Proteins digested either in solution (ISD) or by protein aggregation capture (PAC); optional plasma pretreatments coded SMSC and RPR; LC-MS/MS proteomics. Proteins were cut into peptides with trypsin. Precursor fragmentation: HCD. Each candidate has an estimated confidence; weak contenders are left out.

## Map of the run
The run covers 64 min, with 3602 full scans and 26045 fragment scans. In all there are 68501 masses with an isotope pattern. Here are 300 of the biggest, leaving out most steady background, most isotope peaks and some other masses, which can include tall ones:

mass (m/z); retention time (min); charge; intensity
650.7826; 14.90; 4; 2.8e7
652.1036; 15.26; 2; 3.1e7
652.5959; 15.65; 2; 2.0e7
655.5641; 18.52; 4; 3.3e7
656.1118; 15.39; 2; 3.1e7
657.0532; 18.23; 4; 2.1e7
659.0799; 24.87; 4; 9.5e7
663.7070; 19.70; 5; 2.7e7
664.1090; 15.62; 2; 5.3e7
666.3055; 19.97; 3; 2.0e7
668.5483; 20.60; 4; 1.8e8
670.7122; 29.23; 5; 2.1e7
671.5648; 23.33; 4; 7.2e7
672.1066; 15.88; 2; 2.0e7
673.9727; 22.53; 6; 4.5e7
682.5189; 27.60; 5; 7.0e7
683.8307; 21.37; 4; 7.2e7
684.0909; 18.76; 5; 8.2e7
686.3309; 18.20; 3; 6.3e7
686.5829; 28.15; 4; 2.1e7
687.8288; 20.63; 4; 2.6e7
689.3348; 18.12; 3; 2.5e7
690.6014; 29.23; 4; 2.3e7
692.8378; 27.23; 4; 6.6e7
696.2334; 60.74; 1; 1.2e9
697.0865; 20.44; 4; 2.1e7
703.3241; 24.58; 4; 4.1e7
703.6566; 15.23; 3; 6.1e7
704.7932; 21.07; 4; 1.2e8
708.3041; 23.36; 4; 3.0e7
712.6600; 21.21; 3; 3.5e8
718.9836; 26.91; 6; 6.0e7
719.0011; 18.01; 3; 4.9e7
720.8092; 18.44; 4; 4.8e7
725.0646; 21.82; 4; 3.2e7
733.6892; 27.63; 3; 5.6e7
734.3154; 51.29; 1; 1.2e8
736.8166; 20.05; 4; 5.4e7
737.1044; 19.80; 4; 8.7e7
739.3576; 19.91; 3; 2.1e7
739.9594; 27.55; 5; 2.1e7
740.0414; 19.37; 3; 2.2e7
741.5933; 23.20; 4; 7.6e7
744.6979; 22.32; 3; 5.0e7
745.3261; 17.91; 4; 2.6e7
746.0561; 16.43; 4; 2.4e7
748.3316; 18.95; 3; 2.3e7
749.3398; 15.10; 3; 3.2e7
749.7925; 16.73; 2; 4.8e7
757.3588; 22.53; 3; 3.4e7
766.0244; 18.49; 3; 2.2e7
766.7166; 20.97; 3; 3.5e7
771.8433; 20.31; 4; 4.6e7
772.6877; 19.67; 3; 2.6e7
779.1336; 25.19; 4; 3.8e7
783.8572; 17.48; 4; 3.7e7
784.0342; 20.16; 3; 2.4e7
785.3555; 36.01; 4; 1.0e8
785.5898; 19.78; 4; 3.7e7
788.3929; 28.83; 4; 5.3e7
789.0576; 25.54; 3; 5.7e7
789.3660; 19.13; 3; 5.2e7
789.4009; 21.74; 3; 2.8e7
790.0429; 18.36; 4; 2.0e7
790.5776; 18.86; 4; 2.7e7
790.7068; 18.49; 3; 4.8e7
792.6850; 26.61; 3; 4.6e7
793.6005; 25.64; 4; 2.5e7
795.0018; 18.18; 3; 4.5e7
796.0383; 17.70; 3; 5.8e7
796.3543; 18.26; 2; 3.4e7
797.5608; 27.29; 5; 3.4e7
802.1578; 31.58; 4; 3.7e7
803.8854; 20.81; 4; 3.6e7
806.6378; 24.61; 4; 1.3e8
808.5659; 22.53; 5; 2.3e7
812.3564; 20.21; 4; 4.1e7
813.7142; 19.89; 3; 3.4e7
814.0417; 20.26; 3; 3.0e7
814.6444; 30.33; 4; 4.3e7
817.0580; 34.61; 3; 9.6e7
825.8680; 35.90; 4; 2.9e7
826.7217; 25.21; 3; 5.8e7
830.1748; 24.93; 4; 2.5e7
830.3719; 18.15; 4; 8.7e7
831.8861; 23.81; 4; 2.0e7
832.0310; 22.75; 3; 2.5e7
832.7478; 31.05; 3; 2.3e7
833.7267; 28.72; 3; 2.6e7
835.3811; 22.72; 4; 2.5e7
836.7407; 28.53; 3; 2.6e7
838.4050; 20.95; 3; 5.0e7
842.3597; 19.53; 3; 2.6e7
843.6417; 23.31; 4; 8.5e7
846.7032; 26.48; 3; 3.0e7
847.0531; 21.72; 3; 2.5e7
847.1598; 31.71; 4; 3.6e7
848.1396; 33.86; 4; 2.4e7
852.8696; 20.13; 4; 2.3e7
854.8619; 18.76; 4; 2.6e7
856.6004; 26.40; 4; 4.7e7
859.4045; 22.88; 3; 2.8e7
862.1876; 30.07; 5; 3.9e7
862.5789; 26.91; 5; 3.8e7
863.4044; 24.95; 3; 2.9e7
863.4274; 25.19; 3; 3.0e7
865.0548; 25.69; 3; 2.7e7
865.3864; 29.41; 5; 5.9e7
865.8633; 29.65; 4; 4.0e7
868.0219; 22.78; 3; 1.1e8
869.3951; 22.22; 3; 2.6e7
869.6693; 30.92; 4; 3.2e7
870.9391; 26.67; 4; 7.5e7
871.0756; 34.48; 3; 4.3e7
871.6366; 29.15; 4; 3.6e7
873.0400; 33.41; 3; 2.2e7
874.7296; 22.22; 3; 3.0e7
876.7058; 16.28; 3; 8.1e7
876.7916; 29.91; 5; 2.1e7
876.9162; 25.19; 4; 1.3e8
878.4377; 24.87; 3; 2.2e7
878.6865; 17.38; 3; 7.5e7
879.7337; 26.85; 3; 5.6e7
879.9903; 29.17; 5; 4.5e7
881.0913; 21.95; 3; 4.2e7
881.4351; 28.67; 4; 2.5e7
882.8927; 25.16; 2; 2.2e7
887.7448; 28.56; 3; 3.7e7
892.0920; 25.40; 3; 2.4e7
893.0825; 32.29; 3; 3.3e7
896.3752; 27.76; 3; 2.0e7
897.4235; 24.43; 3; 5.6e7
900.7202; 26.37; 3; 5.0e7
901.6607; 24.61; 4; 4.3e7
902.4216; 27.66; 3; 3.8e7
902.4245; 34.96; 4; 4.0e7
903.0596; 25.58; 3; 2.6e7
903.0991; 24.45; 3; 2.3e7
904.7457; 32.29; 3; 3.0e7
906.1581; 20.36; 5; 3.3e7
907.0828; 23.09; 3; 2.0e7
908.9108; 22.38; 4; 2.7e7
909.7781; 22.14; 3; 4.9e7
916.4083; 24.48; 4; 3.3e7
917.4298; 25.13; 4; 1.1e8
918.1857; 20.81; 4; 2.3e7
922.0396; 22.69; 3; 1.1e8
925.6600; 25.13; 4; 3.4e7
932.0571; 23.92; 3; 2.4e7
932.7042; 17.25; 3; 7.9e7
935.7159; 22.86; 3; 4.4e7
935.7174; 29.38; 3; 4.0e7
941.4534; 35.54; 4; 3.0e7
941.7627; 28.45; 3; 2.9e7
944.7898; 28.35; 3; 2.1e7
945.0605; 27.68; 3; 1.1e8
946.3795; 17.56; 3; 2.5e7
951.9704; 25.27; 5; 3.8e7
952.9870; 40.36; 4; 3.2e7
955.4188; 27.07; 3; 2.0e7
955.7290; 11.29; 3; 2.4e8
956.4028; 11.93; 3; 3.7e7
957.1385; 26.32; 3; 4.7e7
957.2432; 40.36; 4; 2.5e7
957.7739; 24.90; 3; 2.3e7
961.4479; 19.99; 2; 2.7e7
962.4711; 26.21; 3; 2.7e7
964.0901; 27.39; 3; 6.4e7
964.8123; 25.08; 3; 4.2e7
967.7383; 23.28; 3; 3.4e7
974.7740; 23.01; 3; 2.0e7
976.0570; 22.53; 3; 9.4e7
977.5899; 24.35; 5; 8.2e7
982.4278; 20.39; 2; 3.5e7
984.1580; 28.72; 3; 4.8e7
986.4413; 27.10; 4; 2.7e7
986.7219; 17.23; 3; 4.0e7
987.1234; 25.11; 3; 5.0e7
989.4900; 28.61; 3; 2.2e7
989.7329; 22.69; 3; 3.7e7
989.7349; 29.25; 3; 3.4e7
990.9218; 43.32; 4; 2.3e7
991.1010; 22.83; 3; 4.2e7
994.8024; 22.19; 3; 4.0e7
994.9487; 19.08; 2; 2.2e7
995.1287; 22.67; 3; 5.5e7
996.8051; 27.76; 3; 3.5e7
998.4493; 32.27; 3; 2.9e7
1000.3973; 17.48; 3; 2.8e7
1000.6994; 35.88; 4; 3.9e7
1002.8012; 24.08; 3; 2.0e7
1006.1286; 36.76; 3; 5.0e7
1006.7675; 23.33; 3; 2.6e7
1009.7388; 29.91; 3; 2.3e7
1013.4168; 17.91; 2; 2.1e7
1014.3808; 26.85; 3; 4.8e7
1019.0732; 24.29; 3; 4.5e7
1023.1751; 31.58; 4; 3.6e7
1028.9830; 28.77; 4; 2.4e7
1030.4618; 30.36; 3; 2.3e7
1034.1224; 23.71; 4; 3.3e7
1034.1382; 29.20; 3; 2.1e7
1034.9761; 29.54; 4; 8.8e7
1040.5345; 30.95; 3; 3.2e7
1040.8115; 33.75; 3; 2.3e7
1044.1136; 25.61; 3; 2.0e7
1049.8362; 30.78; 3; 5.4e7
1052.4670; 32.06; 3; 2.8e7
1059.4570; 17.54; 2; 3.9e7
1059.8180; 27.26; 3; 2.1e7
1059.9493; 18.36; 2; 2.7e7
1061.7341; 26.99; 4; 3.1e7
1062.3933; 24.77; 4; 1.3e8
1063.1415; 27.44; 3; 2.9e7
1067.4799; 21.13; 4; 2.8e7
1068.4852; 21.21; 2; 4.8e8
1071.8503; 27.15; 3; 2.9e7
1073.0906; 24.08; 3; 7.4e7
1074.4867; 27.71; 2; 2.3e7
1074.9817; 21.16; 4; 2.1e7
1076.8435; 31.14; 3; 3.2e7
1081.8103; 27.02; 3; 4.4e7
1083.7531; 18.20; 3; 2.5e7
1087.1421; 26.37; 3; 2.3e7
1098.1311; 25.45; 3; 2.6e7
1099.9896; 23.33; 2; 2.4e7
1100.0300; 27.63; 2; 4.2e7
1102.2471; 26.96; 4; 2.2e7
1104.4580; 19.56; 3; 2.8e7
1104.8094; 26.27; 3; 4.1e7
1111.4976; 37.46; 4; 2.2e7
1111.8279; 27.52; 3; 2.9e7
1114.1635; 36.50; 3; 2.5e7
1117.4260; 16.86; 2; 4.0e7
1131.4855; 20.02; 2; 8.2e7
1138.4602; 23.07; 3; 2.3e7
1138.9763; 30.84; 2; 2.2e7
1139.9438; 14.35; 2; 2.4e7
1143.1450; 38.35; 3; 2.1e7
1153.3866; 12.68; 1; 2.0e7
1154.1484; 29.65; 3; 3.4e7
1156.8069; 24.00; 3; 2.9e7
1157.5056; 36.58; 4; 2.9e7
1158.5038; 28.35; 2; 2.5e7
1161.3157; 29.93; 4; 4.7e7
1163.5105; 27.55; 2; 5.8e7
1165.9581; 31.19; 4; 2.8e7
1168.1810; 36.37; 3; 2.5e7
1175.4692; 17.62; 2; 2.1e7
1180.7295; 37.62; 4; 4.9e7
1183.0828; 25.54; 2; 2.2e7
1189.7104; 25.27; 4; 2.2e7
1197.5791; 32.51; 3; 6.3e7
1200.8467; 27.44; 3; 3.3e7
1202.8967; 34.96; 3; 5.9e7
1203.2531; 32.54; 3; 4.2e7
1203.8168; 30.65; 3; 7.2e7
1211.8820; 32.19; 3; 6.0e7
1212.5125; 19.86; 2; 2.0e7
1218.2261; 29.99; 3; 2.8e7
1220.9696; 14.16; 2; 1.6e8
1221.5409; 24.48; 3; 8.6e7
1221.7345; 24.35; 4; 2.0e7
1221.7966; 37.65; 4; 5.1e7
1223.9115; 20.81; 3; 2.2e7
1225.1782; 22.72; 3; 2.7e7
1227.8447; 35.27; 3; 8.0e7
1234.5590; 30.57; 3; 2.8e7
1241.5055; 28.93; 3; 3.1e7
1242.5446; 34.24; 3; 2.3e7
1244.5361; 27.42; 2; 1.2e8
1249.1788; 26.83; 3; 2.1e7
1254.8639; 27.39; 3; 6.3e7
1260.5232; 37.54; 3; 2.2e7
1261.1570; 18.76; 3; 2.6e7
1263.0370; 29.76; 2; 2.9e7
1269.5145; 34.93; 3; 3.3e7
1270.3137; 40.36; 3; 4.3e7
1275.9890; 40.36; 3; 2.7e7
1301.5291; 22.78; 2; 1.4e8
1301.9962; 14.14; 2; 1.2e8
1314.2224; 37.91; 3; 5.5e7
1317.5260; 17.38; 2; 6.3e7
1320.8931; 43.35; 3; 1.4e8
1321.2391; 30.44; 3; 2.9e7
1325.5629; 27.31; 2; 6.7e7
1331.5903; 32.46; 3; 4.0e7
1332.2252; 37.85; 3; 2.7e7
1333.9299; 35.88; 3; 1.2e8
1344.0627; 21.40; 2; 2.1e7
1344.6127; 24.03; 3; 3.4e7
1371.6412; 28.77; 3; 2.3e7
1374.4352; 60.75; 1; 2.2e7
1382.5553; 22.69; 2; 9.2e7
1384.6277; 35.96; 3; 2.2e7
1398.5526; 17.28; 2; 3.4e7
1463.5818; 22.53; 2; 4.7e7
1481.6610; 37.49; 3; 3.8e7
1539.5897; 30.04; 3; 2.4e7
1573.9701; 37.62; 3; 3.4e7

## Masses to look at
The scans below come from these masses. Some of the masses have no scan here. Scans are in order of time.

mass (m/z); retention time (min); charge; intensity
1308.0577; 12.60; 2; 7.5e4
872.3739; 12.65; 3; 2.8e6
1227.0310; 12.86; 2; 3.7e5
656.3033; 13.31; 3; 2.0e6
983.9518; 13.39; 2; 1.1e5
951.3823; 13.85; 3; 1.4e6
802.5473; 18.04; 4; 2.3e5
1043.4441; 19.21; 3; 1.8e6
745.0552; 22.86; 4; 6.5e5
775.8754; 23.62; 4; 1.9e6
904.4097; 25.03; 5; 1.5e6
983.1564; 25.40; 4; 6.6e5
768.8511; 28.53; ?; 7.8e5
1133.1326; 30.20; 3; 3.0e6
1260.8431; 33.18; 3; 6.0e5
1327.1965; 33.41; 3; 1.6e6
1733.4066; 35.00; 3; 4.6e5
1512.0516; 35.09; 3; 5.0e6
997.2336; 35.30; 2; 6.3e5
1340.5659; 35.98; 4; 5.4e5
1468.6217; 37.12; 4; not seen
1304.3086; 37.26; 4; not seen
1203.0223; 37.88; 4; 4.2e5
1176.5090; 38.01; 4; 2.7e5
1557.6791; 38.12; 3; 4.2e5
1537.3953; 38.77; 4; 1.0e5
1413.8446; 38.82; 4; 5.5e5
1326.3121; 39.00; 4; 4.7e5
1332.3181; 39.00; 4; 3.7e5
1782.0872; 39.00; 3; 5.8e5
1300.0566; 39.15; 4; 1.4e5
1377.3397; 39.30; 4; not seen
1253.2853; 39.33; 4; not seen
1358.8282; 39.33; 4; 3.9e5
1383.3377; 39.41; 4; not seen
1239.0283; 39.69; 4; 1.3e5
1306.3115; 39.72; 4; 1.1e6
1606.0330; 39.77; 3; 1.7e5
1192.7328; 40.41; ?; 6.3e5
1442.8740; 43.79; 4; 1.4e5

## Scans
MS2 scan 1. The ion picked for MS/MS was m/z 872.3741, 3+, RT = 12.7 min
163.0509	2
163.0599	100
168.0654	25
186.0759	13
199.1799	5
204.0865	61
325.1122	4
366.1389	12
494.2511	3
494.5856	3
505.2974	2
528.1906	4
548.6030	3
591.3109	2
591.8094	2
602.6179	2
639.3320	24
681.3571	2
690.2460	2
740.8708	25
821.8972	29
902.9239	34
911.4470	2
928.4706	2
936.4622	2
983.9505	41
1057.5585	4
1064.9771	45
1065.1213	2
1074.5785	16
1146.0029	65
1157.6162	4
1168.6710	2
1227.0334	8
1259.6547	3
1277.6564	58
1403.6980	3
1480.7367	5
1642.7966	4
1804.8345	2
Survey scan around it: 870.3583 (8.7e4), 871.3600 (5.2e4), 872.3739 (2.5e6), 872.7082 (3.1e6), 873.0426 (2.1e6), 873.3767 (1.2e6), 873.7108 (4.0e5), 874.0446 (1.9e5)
Match: LIDNN(HexNAc2Hex7)KTEK
Confidence: 0.90
Explained peaks: 505.2974: y4, 928.4706: b8, 681.3571: b6-NH3, 911.4470: b8-NH3, 199.1799: a2, 168.0654: HexNAc-2H2O oxonium, 186.0759: HexNAc-H2O oxonium, 204.0865: HexNAc oxonium, 366.1389: HexHexNAc oxonium, 494.2511: Y2+++, 528.1906: Hex2HexNAc oxonium, 639.3320: Y1++, 740.8708: Y2++, 821.8972: Y3++, 902.9239: Y4++, 983.9505: Y5++, 1074.5785: Y0, 1277.6564: Y1, 1480.7367: Y2, 1642.7966: Y3, 1804.8345: Y4, 494.5856: Y2+++ isotope

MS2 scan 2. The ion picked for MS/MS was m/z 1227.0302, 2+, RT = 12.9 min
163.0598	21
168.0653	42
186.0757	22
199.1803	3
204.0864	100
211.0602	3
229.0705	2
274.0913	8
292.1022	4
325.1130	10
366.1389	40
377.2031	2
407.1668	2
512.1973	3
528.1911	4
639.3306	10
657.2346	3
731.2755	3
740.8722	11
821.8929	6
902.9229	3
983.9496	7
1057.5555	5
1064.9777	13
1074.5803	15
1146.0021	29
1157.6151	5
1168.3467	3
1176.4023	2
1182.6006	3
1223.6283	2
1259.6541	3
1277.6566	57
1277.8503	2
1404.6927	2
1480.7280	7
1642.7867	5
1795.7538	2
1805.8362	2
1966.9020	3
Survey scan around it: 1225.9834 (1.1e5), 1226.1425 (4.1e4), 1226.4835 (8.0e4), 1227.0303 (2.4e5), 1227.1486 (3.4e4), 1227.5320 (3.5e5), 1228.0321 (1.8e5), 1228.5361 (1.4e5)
Match: none found

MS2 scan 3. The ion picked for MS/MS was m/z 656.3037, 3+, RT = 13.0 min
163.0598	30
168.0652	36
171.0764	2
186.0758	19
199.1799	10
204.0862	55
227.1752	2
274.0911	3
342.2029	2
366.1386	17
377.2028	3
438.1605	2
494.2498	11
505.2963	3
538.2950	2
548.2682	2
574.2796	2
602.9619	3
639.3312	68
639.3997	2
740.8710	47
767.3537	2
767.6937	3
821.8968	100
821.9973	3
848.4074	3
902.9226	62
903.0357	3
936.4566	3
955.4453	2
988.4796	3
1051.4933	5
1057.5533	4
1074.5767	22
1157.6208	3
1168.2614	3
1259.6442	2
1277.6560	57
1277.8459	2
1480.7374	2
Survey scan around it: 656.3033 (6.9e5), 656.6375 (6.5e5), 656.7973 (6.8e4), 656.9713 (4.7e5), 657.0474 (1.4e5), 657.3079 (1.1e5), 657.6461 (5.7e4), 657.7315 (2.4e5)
Match: LIDNN(HexNAc2Hex3)KTEK
Confidence: 0.90
Explained peaks: 377.2028: y3, 505.2963: y4, 848.4074: y7, 227.1752: b2, 342.2029: b3, 199.1799: a2, 168.0652: HexNAc-2H2O oxonium, 186.0758: HexNAc-H2O oxonium, 204.0862: HexNAc oxonium, 366.1386: HexHexNAc oxonium, 494.2498: Y2+++, 548.2682: Y3+++, 639.3312: Y1++, 740.8710: Y2++, 821.8968: Y3++, 902.9226: Y4++, 1074.5767: Y0, 1277.6560: Y1, 1480.7374: Y2

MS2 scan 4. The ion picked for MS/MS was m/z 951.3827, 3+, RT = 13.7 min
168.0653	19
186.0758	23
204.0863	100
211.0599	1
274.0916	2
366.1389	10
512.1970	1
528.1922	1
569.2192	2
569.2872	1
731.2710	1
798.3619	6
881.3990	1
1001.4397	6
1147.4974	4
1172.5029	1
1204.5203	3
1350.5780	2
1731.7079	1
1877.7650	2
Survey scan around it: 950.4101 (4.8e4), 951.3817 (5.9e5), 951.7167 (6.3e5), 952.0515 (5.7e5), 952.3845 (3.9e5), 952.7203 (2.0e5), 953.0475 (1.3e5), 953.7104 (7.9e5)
Match: unassigned

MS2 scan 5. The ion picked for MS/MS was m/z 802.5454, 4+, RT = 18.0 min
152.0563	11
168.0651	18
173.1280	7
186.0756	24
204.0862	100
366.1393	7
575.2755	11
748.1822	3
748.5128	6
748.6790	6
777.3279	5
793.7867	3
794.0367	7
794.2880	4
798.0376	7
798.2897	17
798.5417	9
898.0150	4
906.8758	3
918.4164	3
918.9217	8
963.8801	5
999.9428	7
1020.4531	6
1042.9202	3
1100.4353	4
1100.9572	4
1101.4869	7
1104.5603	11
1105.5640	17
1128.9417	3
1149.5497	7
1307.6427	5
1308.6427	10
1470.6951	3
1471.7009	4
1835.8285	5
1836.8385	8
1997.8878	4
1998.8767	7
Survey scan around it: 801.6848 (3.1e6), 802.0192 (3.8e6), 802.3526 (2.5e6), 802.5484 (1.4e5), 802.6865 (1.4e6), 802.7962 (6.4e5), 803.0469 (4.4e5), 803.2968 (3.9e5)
Match: QC(cam)DGTDNC(cam)GDGTDEEDC(cam)EPPTAQNPHC(cam)K
Confidence: 0.55
Explained peaks: 1149.5497: y10, 575.2755: y10++, 777.3279: y13++, 963.8801: y16++, 1042.9202: y18++, 1100.4353: y19++, 1128.9417: y20++, 798.0376: precursor-H2O++++, 798.2897: precursor-NH3++++, 798.5417: precursor-NH3++++ isotope

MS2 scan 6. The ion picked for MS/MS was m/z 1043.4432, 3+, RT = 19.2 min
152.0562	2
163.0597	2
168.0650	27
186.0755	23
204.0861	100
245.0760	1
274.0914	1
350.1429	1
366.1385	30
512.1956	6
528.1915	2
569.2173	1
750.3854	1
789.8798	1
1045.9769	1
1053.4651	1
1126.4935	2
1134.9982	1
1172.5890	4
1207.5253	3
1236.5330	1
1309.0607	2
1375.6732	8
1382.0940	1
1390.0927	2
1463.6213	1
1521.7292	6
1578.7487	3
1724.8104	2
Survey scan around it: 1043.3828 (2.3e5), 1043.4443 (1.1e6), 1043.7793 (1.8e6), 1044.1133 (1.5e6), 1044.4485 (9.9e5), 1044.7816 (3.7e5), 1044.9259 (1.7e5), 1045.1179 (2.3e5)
Match: no confident match

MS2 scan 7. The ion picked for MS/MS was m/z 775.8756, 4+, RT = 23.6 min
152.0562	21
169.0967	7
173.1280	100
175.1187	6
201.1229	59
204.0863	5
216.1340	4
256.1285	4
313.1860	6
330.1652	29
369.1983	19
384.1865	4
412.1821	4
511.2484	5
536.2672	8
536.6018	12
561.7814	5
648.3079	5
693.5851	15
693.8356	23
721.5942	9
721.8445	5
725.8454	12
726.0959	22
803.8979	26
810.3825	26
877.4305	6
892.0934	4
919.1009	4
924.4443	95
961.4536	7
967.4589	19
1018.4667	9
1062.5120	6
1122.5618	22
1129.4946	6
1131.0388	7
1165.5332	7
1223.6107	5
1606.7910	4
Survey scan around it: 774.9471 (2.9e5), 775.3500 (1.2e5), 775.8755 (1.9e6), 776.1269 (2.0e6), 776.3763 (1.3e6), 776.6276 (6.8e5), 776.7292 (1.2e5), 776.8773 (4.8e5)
Match: SLEPAENVHGAGGGAFPASQTPSKPASADGHR
Confidence: 0.90
Explained peaks: 175.1187: y1, 369.1983: y3, 810.3825: y8, 1122.5618: y11, 561.7814: y11++, 1223.6107: y12, 1606.7910: y16, 803.8979: y16++, 536.2672: y16+++, 877.4305: y17++, 1062.5120: y23++, 1131.0388: y24++, 892.0934: y28+++, 924.4443: y29+++, 693.5851: y29++++, 967.4589: y30+++, 725.8454: y30++++, 201.1229: b2, 330.1652: b3, 961.4536: y20-NH3++, 173.1280: a2, 169.0967: internal PA, 216.1340: internal SK, 256.1285: internal PAS, 313.1860: internal PSK, 384.1865: internal PASQ, 412.1821: internal PAEN, 511.2484: internal PAENV, 648.3079: internal PAENVH, 536.6018: y16+++ isotope, 693.8356: y29++++ isotope, 726.0959: y30++++ isotope

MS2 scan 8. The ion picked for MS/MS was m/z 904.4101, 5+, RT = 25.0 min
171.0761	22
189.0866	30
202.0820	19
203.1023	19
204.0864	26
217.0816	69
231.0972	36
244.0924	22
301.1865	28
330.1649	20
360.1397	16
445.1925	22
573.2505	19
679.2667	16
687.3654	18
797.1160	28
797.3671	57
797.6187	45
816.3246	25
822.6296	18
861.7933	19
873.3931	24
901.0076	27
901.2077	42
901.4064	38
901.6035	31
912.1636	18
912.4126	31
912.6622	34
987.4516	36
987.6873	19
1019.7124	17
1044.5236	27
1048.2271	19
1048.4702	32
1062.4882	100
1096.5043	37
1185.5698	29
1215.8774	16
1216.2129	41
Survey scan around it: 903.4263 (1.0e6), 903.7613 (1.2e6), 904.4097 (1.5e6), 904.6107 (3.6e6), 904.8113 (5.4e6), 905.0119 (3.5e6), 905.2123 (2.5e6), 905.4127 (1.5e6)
Match: no peptide assigned

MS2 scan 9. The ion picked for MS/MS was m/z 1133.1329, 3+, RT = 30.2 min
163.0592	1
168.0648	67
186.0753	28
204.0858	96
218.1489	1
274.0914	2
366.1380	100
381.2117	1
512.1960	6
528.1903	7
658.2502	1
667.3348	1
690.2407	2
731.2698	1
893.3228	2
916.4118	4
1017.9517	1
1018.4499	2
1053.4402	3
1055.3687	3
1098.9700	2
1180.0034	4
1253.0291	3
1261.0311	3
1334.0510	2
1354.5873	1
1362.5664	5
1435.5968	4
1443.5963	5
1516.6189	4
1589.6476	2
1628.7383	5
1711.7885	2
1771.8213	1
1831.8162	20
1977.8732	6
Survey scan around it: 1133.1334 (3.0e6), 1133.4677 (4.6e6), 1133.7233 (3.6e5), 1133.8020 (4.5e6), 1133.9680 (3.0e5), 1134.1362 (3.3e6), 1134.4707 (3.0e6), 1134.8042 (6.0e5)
Match: VDLEDFEN(HexNAc4Hex5Fuc1)NTAYAK
Confidence: 0.90
Explained peaks: 218.1489: y2, 381.2117: y3, 667.3348: y6, 168.0648: HexNAc-2H2O oxonium, 186.0753: HexNAc-H2O oxonium, 204.0858: HexNAc oxonium, 366.1380: HexHexNAc oxonium, 512.1960: HexHexNAcFuc oxonium, 528.1903: Hex2HexNAc oxonium, 916.4118: Y1++, 1017.9517: Y2++, 1098.9700: Y3++, 1180.0034: Y4++, 1261.0311: Y5++, 1628.7383: Y0, 1831.8162: Y1, 1977.8732: Y1+Fuc, 1018.4499: Y2++ isotope

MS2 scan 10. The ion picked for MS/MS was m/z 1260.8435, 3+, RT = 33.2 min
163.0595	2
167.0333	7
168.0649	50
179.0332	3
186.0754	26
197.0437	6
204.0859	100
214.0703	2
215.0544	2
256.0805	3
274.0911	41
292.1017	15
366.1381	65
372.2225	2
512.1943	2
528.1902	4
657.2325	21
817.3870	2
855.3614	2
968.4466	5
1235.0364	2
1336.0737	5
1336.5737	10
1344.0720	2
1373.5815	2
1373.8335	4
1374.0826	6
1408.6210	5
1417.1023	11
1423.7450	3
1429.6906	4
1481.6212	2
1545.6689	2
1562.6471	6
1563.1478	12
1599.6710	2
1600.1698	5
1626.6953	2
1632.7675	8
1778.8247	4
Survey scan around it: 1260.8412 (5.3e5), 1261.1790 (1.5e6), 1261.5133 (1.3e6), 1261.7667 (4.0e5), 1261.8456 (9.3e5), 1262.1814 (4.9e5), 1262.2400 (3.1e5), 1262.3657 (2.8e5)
Match: no confident match

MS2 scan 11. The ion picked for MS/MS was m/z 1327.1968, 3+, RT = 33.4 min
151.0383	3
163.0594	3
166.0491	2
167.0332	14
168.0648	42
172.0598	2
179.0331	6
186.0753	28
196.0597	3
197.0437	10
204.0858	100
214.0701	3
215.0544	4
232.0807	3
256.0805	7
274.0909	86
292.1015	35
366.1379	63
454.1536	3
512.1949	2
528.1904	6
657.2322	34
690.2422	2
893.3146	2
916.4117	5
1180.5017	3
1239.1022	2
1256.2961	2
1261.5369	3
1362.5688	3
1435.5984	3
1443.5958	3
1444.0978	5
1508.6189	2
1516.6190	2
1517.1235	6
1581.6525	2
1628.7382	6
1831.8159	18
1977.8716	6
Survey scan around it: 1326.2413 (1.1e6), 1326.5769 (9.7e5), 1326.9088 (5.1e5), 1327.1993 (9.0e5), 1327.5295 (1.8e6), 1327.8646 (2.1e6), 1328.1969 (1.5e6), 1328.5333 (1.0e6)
Match: not identified

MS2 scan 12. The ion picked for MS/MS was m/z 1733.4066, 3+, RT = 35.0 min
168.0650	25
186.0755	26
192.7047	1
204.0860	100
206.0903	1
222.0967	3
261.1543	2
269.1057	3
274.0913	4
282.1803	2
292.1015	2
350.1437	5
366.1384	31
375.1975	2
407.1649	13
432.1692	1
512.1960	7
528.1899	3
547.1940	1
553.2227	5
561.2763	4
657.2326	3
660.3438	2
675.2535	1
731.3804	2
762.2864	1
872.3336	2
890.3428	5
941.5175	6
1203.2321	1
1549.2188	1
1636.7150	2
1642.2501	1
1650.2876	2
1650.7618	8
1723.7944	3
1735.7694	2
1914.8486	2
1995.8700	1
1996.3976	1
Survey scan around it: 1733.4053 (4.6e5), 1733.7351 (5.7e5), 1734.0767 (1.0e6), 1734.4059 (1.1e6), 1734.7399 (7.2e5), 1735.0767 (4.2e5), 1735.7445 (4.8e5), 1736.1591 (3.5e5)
Match: no confident match

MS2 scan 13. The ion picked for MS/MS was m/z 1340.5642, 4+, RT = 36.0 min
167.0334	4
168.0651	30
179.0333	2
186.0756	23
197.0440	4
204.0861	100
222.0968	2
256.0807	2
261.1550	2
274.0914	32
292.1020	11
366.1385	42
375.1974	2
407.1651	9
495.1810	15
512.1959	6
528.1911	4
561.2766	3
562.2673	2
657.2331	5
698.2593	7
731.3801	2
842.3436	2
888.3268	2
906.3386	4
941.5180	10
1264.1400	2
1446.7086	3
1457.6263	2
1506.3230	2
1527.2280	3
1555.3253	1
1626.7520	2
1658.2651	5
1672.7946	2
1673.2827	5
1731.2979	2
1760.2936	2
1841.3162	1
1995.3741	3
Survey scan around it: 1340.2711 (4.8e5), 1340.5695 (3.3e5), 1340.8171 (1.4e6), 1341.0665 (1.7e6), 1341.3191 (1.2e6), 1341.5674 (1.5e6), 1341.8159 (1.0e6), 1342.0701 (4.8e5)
Match: unidentified

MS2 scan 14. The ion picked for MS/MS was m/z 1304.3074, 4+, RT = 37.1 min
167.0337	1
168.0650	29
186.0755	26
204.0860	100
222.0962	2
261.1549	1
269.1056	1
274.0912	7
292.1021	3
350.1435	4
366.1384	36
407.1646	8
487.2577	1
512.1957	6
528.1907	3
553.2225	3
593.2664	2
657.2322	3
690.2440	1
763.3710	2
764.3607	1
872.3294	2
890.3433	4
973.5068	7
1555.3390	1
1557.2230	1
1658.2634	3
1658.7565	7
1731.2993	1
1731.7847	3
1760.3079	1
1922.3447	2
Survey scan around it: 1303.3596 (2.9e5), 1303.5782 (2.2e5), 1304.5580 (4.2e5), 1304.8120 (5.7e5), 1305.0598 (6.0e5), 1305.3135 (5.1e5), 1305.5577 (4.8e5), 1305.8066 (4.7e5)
Match: unassigned

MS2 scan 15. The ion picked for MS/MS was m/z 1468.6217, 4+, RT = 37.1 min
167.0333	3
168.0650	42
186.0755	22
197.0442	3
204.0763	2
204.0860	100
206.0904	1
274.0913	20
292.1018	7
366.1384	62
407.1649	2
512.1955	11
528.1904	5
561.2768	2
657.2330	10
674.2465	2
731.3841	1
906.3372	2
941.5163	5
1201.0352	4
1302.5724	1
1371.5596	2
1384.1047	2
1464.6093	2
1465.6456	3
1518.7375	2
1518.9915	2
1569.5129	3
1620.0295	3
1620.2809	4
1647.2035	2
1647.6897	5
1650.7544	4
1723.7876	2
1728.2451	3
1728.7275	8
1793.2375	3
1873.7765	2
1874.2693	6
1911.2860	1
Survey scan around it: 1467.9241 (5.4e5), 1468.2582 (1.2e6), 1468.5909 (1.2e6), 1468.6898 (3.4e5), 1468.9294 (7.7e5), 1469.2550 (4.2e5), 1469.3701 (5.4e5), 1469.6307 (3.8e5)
Match: none found

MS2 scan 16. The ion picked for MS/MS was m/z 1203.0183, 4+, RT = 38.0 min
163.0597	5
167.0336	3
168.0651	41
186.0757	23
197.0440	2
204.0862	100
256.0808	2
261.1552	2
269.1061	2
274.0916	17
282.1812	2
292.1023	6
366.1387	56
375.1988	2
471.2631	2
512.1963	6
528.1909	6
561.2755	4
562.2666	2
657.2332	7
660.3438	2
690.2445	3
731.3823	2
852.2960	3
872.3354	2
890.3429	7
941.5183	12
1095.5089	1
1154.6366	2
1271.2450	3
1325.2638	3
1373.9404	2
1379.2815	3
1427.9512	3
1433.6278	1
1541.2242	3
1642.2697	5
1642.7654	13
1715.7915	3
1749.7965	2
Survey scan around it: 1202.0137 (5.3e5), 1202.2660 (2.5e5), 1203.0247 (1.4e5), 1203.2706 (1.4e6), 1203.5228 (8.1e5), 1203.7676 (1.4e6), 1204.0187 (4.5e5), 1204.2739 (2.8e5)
Match: not identified

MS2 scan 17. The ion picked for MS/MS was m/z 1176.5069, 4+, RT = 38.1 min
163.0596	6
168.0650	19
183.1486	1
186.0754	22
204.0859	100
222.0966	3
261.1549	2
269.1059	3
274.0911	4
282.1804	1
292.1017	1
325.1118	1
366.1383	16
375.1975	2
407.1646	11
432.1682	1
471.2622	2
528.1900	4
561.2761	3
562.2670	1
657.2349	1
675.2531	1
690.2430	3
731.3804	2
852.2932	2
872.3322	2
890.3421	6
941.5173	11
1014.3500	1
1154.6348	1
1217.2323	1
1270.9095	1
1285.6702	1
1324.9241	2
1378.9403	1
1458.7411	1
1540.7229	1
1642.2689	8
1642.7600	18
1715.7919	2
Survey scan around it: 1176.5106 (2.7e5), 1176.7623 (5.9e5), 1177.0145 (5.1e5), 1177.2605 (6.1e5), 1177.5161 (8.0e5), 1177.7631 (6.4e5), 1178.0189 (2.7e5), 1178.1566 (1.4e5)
Match: MHYDQSQPPYYNVTAMNVPIAVWNGGK carrying about 1623 Da of N-glycan of unsettled composition
Confidence: 0.90
Explained peaks: 261.1549: y3, 375.1975: y4, 561.2761: y5, 731.3804: y7, 941.5173: y9, 471.2622: y9++, 1154.6348: y11, 1285.6702: y12, 269.1059: b2, 432.1682: b3, 675.2531: b5, 890.3421: b7, 872.3322: b7-H2O, 168.0650: HexNAc-2H2O oxonium, 186.0754: HexNAc-H2O oxonium, 204.0859: HexNAc oxonium, 366.1383: HexHexNAc oxonium, 528.1900: Hex2HexNAc oxonium, 1270.9095: Y4+++, 1324.9241: Y5+++, 1540.7229: Y0++, 1642.2689: Y1++, 282.1804: internal PIA, 1642.7600: Y1++ isotope

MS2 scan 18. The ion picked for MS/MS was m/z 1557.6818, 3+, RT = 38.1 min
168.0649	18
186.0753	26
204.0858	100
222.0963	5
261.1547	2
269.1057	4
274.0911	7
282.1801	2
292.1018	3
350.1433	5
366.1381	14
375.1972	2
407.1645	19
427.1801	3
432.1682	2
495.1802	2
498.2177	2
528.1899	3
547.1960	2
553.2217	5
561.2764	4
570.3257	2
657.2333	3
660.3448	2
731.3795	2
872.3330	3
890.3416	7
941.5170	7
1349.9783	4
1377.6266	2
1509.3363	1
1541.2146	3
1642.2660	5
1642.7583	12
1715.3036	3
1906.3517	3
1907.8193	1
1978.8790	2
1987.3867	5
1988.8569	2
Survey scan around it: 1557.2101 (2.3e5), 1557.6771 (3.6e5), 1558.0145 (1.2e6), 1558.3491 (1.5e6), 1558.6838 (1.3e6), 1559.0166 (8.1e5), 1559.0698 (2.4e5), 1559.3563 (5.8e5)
Match: none found

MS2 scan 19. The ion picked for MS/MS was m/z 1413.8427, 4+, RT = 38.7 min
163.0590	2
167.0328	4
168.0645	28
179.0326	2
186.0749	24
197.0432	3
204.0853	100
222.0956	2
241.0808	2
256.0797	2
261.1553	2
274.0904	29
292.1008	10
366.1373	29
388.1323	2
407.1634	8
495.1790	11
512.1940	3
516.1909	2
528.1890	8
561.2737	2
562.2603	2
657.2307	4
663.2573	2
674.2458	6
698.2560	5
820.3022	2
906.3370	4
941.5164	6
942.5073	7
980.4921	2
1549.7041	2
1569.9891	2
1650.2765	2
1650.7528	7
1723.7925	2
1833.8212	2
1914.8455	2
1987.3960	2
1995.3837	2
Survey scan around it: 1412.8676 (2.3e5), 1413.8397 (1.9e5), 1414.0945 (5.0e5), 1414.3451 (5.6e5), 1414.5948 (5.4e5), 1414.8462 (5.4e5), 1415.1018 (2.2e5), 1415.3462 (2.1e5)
Match: unknown

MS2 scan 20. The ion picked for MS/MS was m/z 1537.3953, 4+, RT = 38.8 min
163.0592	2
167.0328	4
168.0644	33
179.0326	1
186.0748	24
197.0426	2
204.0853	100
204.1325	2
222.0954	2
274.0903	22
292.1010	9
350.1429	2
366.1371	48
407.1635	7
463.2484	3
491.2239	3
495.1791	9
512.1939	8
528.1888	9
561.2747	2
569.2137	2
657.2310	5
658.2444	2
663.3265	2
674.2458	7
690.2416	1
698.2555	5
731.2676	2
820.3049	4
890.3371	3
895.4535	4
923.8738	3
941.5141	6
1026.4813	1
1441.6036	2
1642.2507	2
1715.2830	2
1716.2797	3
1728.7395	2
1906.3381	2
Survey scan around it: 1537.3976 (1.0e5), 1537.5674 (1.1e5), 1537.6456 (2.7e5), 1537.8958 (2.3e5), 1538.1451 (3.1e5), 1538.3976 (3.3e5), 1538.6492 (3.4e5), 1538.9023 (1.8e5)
Match: unknown

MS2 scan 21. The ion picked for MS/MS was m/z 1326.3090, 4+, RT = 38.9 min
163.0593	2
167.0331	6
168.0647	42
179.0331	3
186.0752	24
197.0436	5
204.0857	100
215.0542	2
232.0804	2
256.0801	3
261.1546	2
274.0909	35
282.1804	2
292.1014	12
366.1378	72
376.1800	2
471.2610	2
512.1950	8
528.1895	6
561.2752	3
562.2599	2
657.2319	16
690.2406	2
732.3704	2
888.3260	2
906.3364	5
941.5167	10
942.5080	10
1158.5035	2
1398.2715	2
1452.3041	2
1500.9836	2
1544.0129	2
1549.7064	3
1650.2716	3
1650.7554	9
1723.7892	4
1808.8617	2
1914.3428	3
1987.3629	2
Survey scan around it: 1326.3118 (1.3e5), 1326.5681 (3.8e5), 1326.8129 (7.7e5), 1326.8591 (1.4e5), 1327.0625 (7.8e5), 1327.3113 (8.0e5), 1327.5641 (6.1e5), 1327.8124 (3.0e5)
Match: unknown

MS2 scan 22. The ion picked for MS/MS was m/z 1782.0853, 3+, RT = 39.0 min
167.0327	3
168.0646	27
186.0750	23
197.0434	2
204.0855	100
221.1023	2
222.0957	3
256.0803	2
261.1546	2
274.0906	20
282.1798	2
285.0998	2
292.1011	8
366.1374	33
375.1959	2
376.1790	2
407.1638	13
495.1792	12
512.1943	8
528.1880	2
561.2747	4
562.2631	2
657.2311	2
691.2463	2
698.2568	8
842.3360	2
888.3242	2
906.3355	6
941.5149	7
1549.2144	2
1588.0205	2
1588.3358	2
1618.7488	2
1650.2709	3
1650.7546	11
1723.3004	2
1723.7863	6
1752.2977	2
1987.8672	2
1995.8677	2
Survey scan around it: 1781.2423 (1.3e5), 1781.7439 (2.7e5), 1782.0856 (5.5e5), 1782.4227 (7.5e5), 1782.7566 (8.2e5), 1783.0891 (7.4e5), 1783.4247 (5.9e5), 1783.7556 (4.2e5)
Match: no reliable match

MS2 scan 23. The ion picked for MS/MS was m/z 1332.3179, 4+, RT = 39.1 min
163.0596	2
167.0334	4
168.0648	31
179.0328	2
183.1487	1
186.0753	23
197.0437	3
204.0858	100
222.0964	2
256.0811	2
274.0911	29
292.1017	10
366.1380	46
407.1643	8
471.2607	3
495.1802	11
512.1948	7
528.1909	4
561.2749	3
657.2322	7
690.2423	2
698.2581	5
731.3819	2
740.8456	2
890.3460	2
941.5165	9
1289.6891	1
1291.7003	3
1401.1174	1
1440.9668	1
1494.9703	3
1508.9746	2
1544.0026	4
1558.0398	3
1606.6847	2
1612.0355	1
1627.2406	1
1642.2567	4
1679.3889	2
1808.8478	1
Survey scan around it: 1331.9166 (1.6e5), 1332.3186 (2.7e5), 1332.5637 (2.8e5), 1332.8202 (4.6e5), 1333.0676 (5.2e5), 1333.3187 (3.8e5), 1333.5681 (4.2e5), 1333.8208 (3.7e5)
Match: no peptide assigned

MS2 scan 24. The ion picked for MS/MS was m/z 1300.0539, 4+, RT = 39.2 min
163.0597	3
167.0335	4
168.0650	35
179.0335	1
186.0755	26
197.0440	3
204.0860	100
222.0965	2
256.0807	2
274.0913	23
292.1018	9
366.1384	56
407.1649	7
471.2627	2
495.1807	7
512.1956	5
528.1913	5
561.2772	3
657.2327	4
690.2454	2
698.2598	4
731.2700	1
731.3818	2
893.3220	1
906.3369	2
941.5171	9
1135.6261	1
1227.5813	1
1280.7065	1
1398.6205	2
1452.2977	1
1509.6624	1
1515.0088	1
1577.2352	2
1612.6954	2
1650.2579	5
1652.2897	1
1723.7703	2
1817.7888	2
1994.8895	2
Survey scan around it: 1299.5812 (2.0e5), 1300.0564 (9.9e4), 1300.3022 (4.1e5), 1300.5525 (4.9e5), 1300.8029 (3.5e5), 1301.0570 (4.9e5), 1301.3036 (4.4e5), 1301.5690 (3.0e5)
Match: no confident match

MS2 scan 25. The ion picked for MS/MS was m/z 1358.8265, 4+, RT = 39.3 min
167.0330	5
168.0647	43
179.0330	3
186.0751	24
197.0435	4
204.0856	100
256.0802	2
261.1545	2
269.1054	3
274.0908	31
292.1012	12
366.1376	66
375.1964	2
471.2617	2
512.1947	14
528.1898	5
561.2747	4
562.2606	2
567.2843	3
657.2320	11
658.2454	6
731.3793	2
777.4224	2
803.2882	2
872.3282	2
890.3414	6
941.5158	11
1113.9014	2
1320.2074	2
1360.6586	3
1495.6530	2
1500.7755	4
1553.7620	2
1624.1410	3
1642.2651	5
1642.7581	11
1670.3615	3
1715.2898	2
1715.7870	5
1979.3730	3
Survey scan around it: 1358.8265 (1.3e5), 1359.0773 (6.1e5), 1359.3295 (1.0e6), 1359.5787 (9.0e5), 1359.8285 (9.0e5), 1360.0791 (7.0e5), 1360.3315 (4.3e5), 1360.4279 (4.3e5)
Match: MHYDQSQPPYYN(HexNAc4Hex5Fuc1NeuAc2)VTAMNVPIAVWNGGK picked at isotope +1
Confidence: 0.90
Explained peaks: 261.1545: y3, 375.1964: y4, 561.2747: y5, 731.3793: y7, 941.5158: y9, 471.2617: y9++, 269.1054: b2, 890.3414: b7, 872.3282: b7-H2O, 168.0647: HexNAc-2H2O oxonium, 186.0751: HexNAc-H2O oxonium, 204.0856: HexNAc oxonium, 274.0908: NeuAc-H2O oxonium, 292.1012: NeuAc oxonium, 366.1376: HexHexNAc oxonium, 512.1947: HexHexNAcFuc oxonium, 528.1898: Hex2HexNAc oxonium, 657.2320: HexHexNAcNeuAc oxonium, 1642.2651: Y1++, 1715.2898: Y1+Fuc++, 1642.7581: Y1++ isotope, 1715.7870: Y1+Fuc++ isotope

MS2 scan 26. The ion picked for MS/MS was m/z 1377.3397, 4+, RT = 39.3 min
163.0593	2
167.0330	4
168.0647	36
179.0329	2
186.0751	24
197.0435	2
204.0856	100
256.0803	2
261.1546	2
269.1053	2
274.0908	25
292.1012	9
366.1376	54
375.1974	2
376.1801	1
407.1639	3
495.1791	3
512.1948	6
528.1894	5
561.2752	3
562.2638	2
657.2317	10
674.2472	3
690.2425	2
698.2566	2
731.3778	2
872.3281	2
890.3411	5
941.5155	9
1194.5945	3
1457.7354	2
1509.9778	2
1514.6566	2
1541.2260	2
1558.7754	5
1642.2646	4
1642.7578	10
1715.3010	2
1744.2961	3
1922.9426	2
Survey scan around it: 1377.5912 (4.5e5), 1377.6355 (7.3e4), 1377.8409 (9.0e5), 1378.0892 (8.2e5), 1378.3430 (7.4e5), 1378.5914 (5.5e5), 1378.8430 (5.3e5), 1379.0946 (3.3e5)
Match: not identified

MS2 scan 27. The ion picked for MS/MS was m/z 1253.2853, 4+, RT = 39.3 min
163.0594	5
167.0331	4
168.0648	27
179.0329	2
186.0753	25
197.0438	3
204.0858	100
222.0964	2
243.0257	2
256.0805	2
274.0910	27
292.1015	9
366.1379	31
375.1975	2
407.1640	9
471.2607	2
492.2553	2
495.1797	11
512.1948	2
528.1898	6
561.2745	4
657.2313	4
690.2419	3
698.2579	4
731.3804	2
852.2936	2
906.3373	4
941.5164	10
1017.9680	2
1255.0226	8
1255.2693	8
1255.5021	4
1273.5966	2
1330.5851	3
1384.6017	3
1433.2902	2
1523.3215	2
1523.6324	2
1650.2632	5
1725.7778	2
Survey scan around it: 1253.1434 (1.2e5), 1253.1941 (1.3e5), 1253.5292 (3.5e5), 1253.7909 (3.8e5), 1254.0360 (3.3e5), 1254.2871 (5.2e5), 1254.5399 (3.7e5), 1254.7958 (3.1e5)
Match: unidentified

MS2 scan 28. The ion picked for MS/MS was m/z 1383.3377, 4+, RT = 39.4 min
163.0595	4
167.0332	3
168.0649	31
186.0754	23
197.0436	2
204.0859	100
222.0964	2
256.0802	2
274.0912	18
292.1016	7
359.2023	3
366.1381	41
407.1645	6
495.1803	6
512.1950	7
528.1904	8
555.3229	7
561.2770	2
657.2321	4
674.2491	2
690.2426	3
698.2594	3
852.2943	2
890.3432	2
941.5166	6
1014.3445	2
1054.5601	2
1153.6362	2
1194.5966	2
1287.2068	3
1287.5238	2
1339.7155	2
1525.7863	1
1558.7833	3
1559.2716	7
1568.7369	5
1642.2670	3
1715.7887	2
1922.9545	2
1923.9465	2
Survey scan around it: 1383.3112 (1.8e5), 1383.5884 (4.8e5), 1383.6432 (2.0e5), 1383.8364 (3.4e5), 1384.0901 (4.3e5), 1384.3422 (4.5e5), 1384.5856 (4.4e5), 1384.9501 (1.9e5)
Match: unidentified

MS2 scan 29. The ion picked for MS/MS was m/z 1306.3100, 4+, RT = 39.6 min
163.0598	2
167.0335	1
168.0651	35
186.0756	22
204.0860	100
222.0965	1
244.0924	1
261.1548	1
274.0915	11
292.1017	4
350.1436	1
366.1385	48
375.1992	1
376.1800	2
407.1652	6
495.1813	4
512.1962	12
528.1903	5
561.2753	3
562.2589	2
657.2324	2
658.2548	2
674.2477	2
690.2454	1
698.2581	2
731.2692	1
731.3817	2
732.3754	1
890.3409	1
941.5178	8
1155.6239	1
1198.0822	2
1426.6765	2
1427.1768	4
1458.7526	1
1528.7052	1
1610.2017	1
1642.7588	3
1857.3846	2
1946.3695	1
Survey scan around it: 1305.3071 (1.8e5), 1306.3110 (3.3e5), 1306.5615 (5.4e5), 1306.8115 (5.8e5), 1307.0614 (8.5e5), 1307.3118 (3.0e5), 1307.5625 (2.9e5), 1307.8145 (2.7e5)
Match: unassigned

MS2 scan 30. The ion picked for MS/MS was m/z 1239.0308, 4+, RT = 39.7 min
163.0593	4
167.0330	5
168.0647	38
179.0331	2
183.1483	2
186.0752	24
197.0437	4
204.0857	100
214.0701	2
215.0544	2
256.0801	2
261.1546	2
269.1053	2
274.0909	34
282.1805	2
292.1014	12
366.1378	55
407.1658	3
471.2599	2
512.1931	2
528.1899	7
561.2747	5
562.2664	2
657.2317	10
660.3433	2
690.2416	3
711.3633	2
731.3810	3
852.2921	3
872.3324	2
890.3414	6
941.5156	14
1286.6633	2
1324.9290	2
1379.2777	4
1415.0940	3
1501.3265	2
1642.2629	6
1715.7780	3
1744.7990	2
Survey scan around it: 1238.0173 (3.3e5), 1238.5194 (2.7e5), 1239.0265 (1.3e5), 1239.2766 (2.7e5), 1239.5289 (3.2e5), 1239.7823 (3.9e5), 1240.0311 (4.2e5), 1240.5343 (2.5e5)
Match: MHYDQSQPPYYNVTAMNVPIAVWNGGK plus an N-glycan near 1873 Da; its composition is open
Confidence: 0.90
Explained peaks: 261.1546: y3, 561.2747: y5, 660.3433: y6, 731.3810: y7, 941.5156: y9, 471.2599: y9++, 269.1053: b2, 890.3414: b7, 872.3324: b7-H2O, 168.0647: HexNAc-2H2O oxonium, 186.0752: HexNAc-H2O oxonium, 204.0857: HexNAc oxonium, 274.0909: NeuAc-H2O oxonium, 292.1014: NeuAc oxonium, 366.1378: HexHexNAc oxonium, 528.1899: Hex2HexNAc oxonium, 657.2317: HexHexNAcNeuAc oxonium, 1324.9290: Y5+++, 1642.2629: Y1++, 282.1805: internal PIA

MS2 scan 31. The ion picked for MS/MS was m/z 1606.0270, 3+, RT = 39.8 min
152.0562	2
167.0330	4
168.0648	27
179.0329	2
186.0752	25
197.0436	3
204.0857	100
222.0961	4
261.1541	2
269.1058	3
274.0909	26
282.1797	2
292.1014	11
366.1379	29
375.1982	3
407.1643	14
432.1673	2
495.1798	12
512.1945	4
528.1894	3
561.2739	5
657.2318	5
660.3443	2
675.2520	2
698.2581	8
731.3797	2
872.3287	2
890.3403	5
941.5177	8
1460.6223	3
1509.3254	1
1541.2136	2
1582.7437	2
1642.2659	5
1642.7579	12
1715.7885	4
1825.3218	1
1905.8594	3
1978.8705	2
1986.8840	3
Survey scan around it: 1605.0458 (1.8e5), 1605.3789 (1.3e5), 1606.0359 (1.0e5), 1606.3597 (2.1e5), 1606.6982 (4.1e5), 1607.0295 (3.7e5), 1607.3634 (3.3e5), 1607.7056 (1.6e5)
Match: MHYDQSQPPYYN(HexNAc4Hex3Fuc1NeuAc1)VTAMNVPIAVWNGGK
Confidence: 0.90
Explained peaks: 261.1541: y3, 375.1982: y4, 561.2739: y5, 660.3443: y6, 731.3797: y7, 941.5177: y9, 269.1058: b2, 432.1673: b3, 675.2520: b5, 890.3403: b7, 872.3287: b7-H2O, 168.0648: HexNAc-2H2O oxonium, 186.0752: HexNAc-H2O oxonium, 204.0857: HexNAc oxonium, 274.0909: NeuAc-H2O oxonium, 292.1014: NeuAc oxonium, 366.1379: HexHexNAc oxonium, 512.1945: HexHexNAcFuc oxonium, 528.1894: Hex2HexNAc oxonium, 657.2318: HexHexNAcNeuAc oxonium, 1642.2659: Y1++, 1905.8594: Y4++, 1986.8840: Y5++, 282.1797: internal PIA, 1642.7579: Y1++ isotope

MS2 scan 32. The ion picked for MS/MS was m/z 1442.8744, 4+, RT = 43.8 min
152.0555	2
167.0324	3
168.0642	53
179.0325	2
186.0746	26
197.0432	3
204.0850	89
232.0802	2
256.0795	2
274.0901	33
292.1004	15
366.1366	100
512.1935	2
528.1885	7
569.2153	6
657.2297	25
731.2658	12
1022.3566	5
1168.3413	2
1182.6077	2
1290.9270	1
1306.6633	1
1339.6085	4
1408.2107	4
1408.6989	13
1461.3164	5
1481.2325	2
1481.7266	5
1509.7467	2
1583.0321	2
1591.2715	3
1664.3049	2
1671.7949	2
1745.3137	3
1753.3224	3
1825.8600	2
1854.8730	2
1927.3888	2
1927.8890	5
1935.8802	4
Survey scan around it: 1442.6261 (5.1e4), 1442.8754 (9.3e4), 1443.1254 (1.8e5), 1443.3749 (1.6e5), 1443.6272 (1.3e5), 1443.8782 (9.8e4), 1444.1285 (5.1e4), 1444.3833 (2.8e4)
Match: no peptide assigned

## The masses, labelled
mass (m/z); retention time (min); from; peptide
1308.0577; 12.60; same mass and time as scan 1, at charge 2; LIDNN(HexNAc2Hex7)KTEK
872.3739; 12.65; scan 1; LIDNN(HexNAc2Hex7)KTEK
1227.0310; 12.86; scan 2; unknown
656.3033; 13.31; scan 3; LIDNN(HexNAc2Hex3)KTEK
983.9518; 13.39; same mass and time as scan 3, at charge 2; LIDNN(HexNAc2Hex3)KTEK
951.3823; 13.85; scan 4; unknown
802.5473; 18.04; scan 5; QC(cam)DGTDNC(cam)GDGTDEEDC(cam)EPPTAQNPHC(cam)K (uncertain)
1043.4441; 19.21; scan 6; unknown
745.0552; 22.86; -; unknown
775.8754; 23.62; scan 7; SLEPAENVHGAGGGAFPASQTPSKPASADGHR
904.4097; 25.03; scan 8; unknown
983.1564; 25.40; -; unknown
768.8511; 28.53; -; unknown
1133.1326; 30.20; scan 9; VDLEDFEN(HexNAc4Hex5Fuc1)NTAYAK
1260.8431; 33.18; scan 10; unknown
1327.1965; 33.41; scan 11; unknown
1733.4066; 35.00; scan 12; unknown
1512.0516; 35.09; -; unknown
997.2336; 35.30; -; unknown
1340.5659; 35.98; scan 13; unknown
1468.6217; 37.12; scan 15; unknown
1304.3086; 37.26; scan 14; unknown
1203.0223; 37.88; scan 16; unknown
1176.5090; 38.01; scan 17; MHYDQSQPPYYNVTAMNVPIAVWNGGK with an N-glycan of about 1623 Da, composition not settled
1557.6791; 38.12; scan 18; unknown
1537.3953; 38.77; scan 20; unknown
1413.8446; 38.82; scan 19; unknown
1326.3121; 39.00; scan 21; unknown
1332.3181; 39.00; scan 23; unknown
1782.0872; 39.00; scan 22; unknown
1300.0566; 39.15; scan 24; unknown
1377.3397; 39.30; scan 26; unknown
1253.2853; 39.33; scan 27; unknown
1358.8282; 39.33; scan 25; MHYDQSQPPYYN(HexNAc4Hex5Fuc1NeuAc2)VTAMNVPIAVWNGGK picked at isotope +1
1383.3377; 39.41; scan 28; unknown
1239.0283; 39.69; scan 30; MHYDQSQPPYYNVTAMNVPIAVWNGGK carrying about 1873 Da of N-glycan of unsettled composition
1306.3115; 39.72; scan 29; unknown
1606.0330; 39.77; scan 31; MHYDQSQPPYYN(HexNAc4Hex3Fuc1NeuAc1)VTAMNVPIAVWNGGK
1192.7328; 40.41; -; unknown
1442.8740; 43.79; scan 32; unknown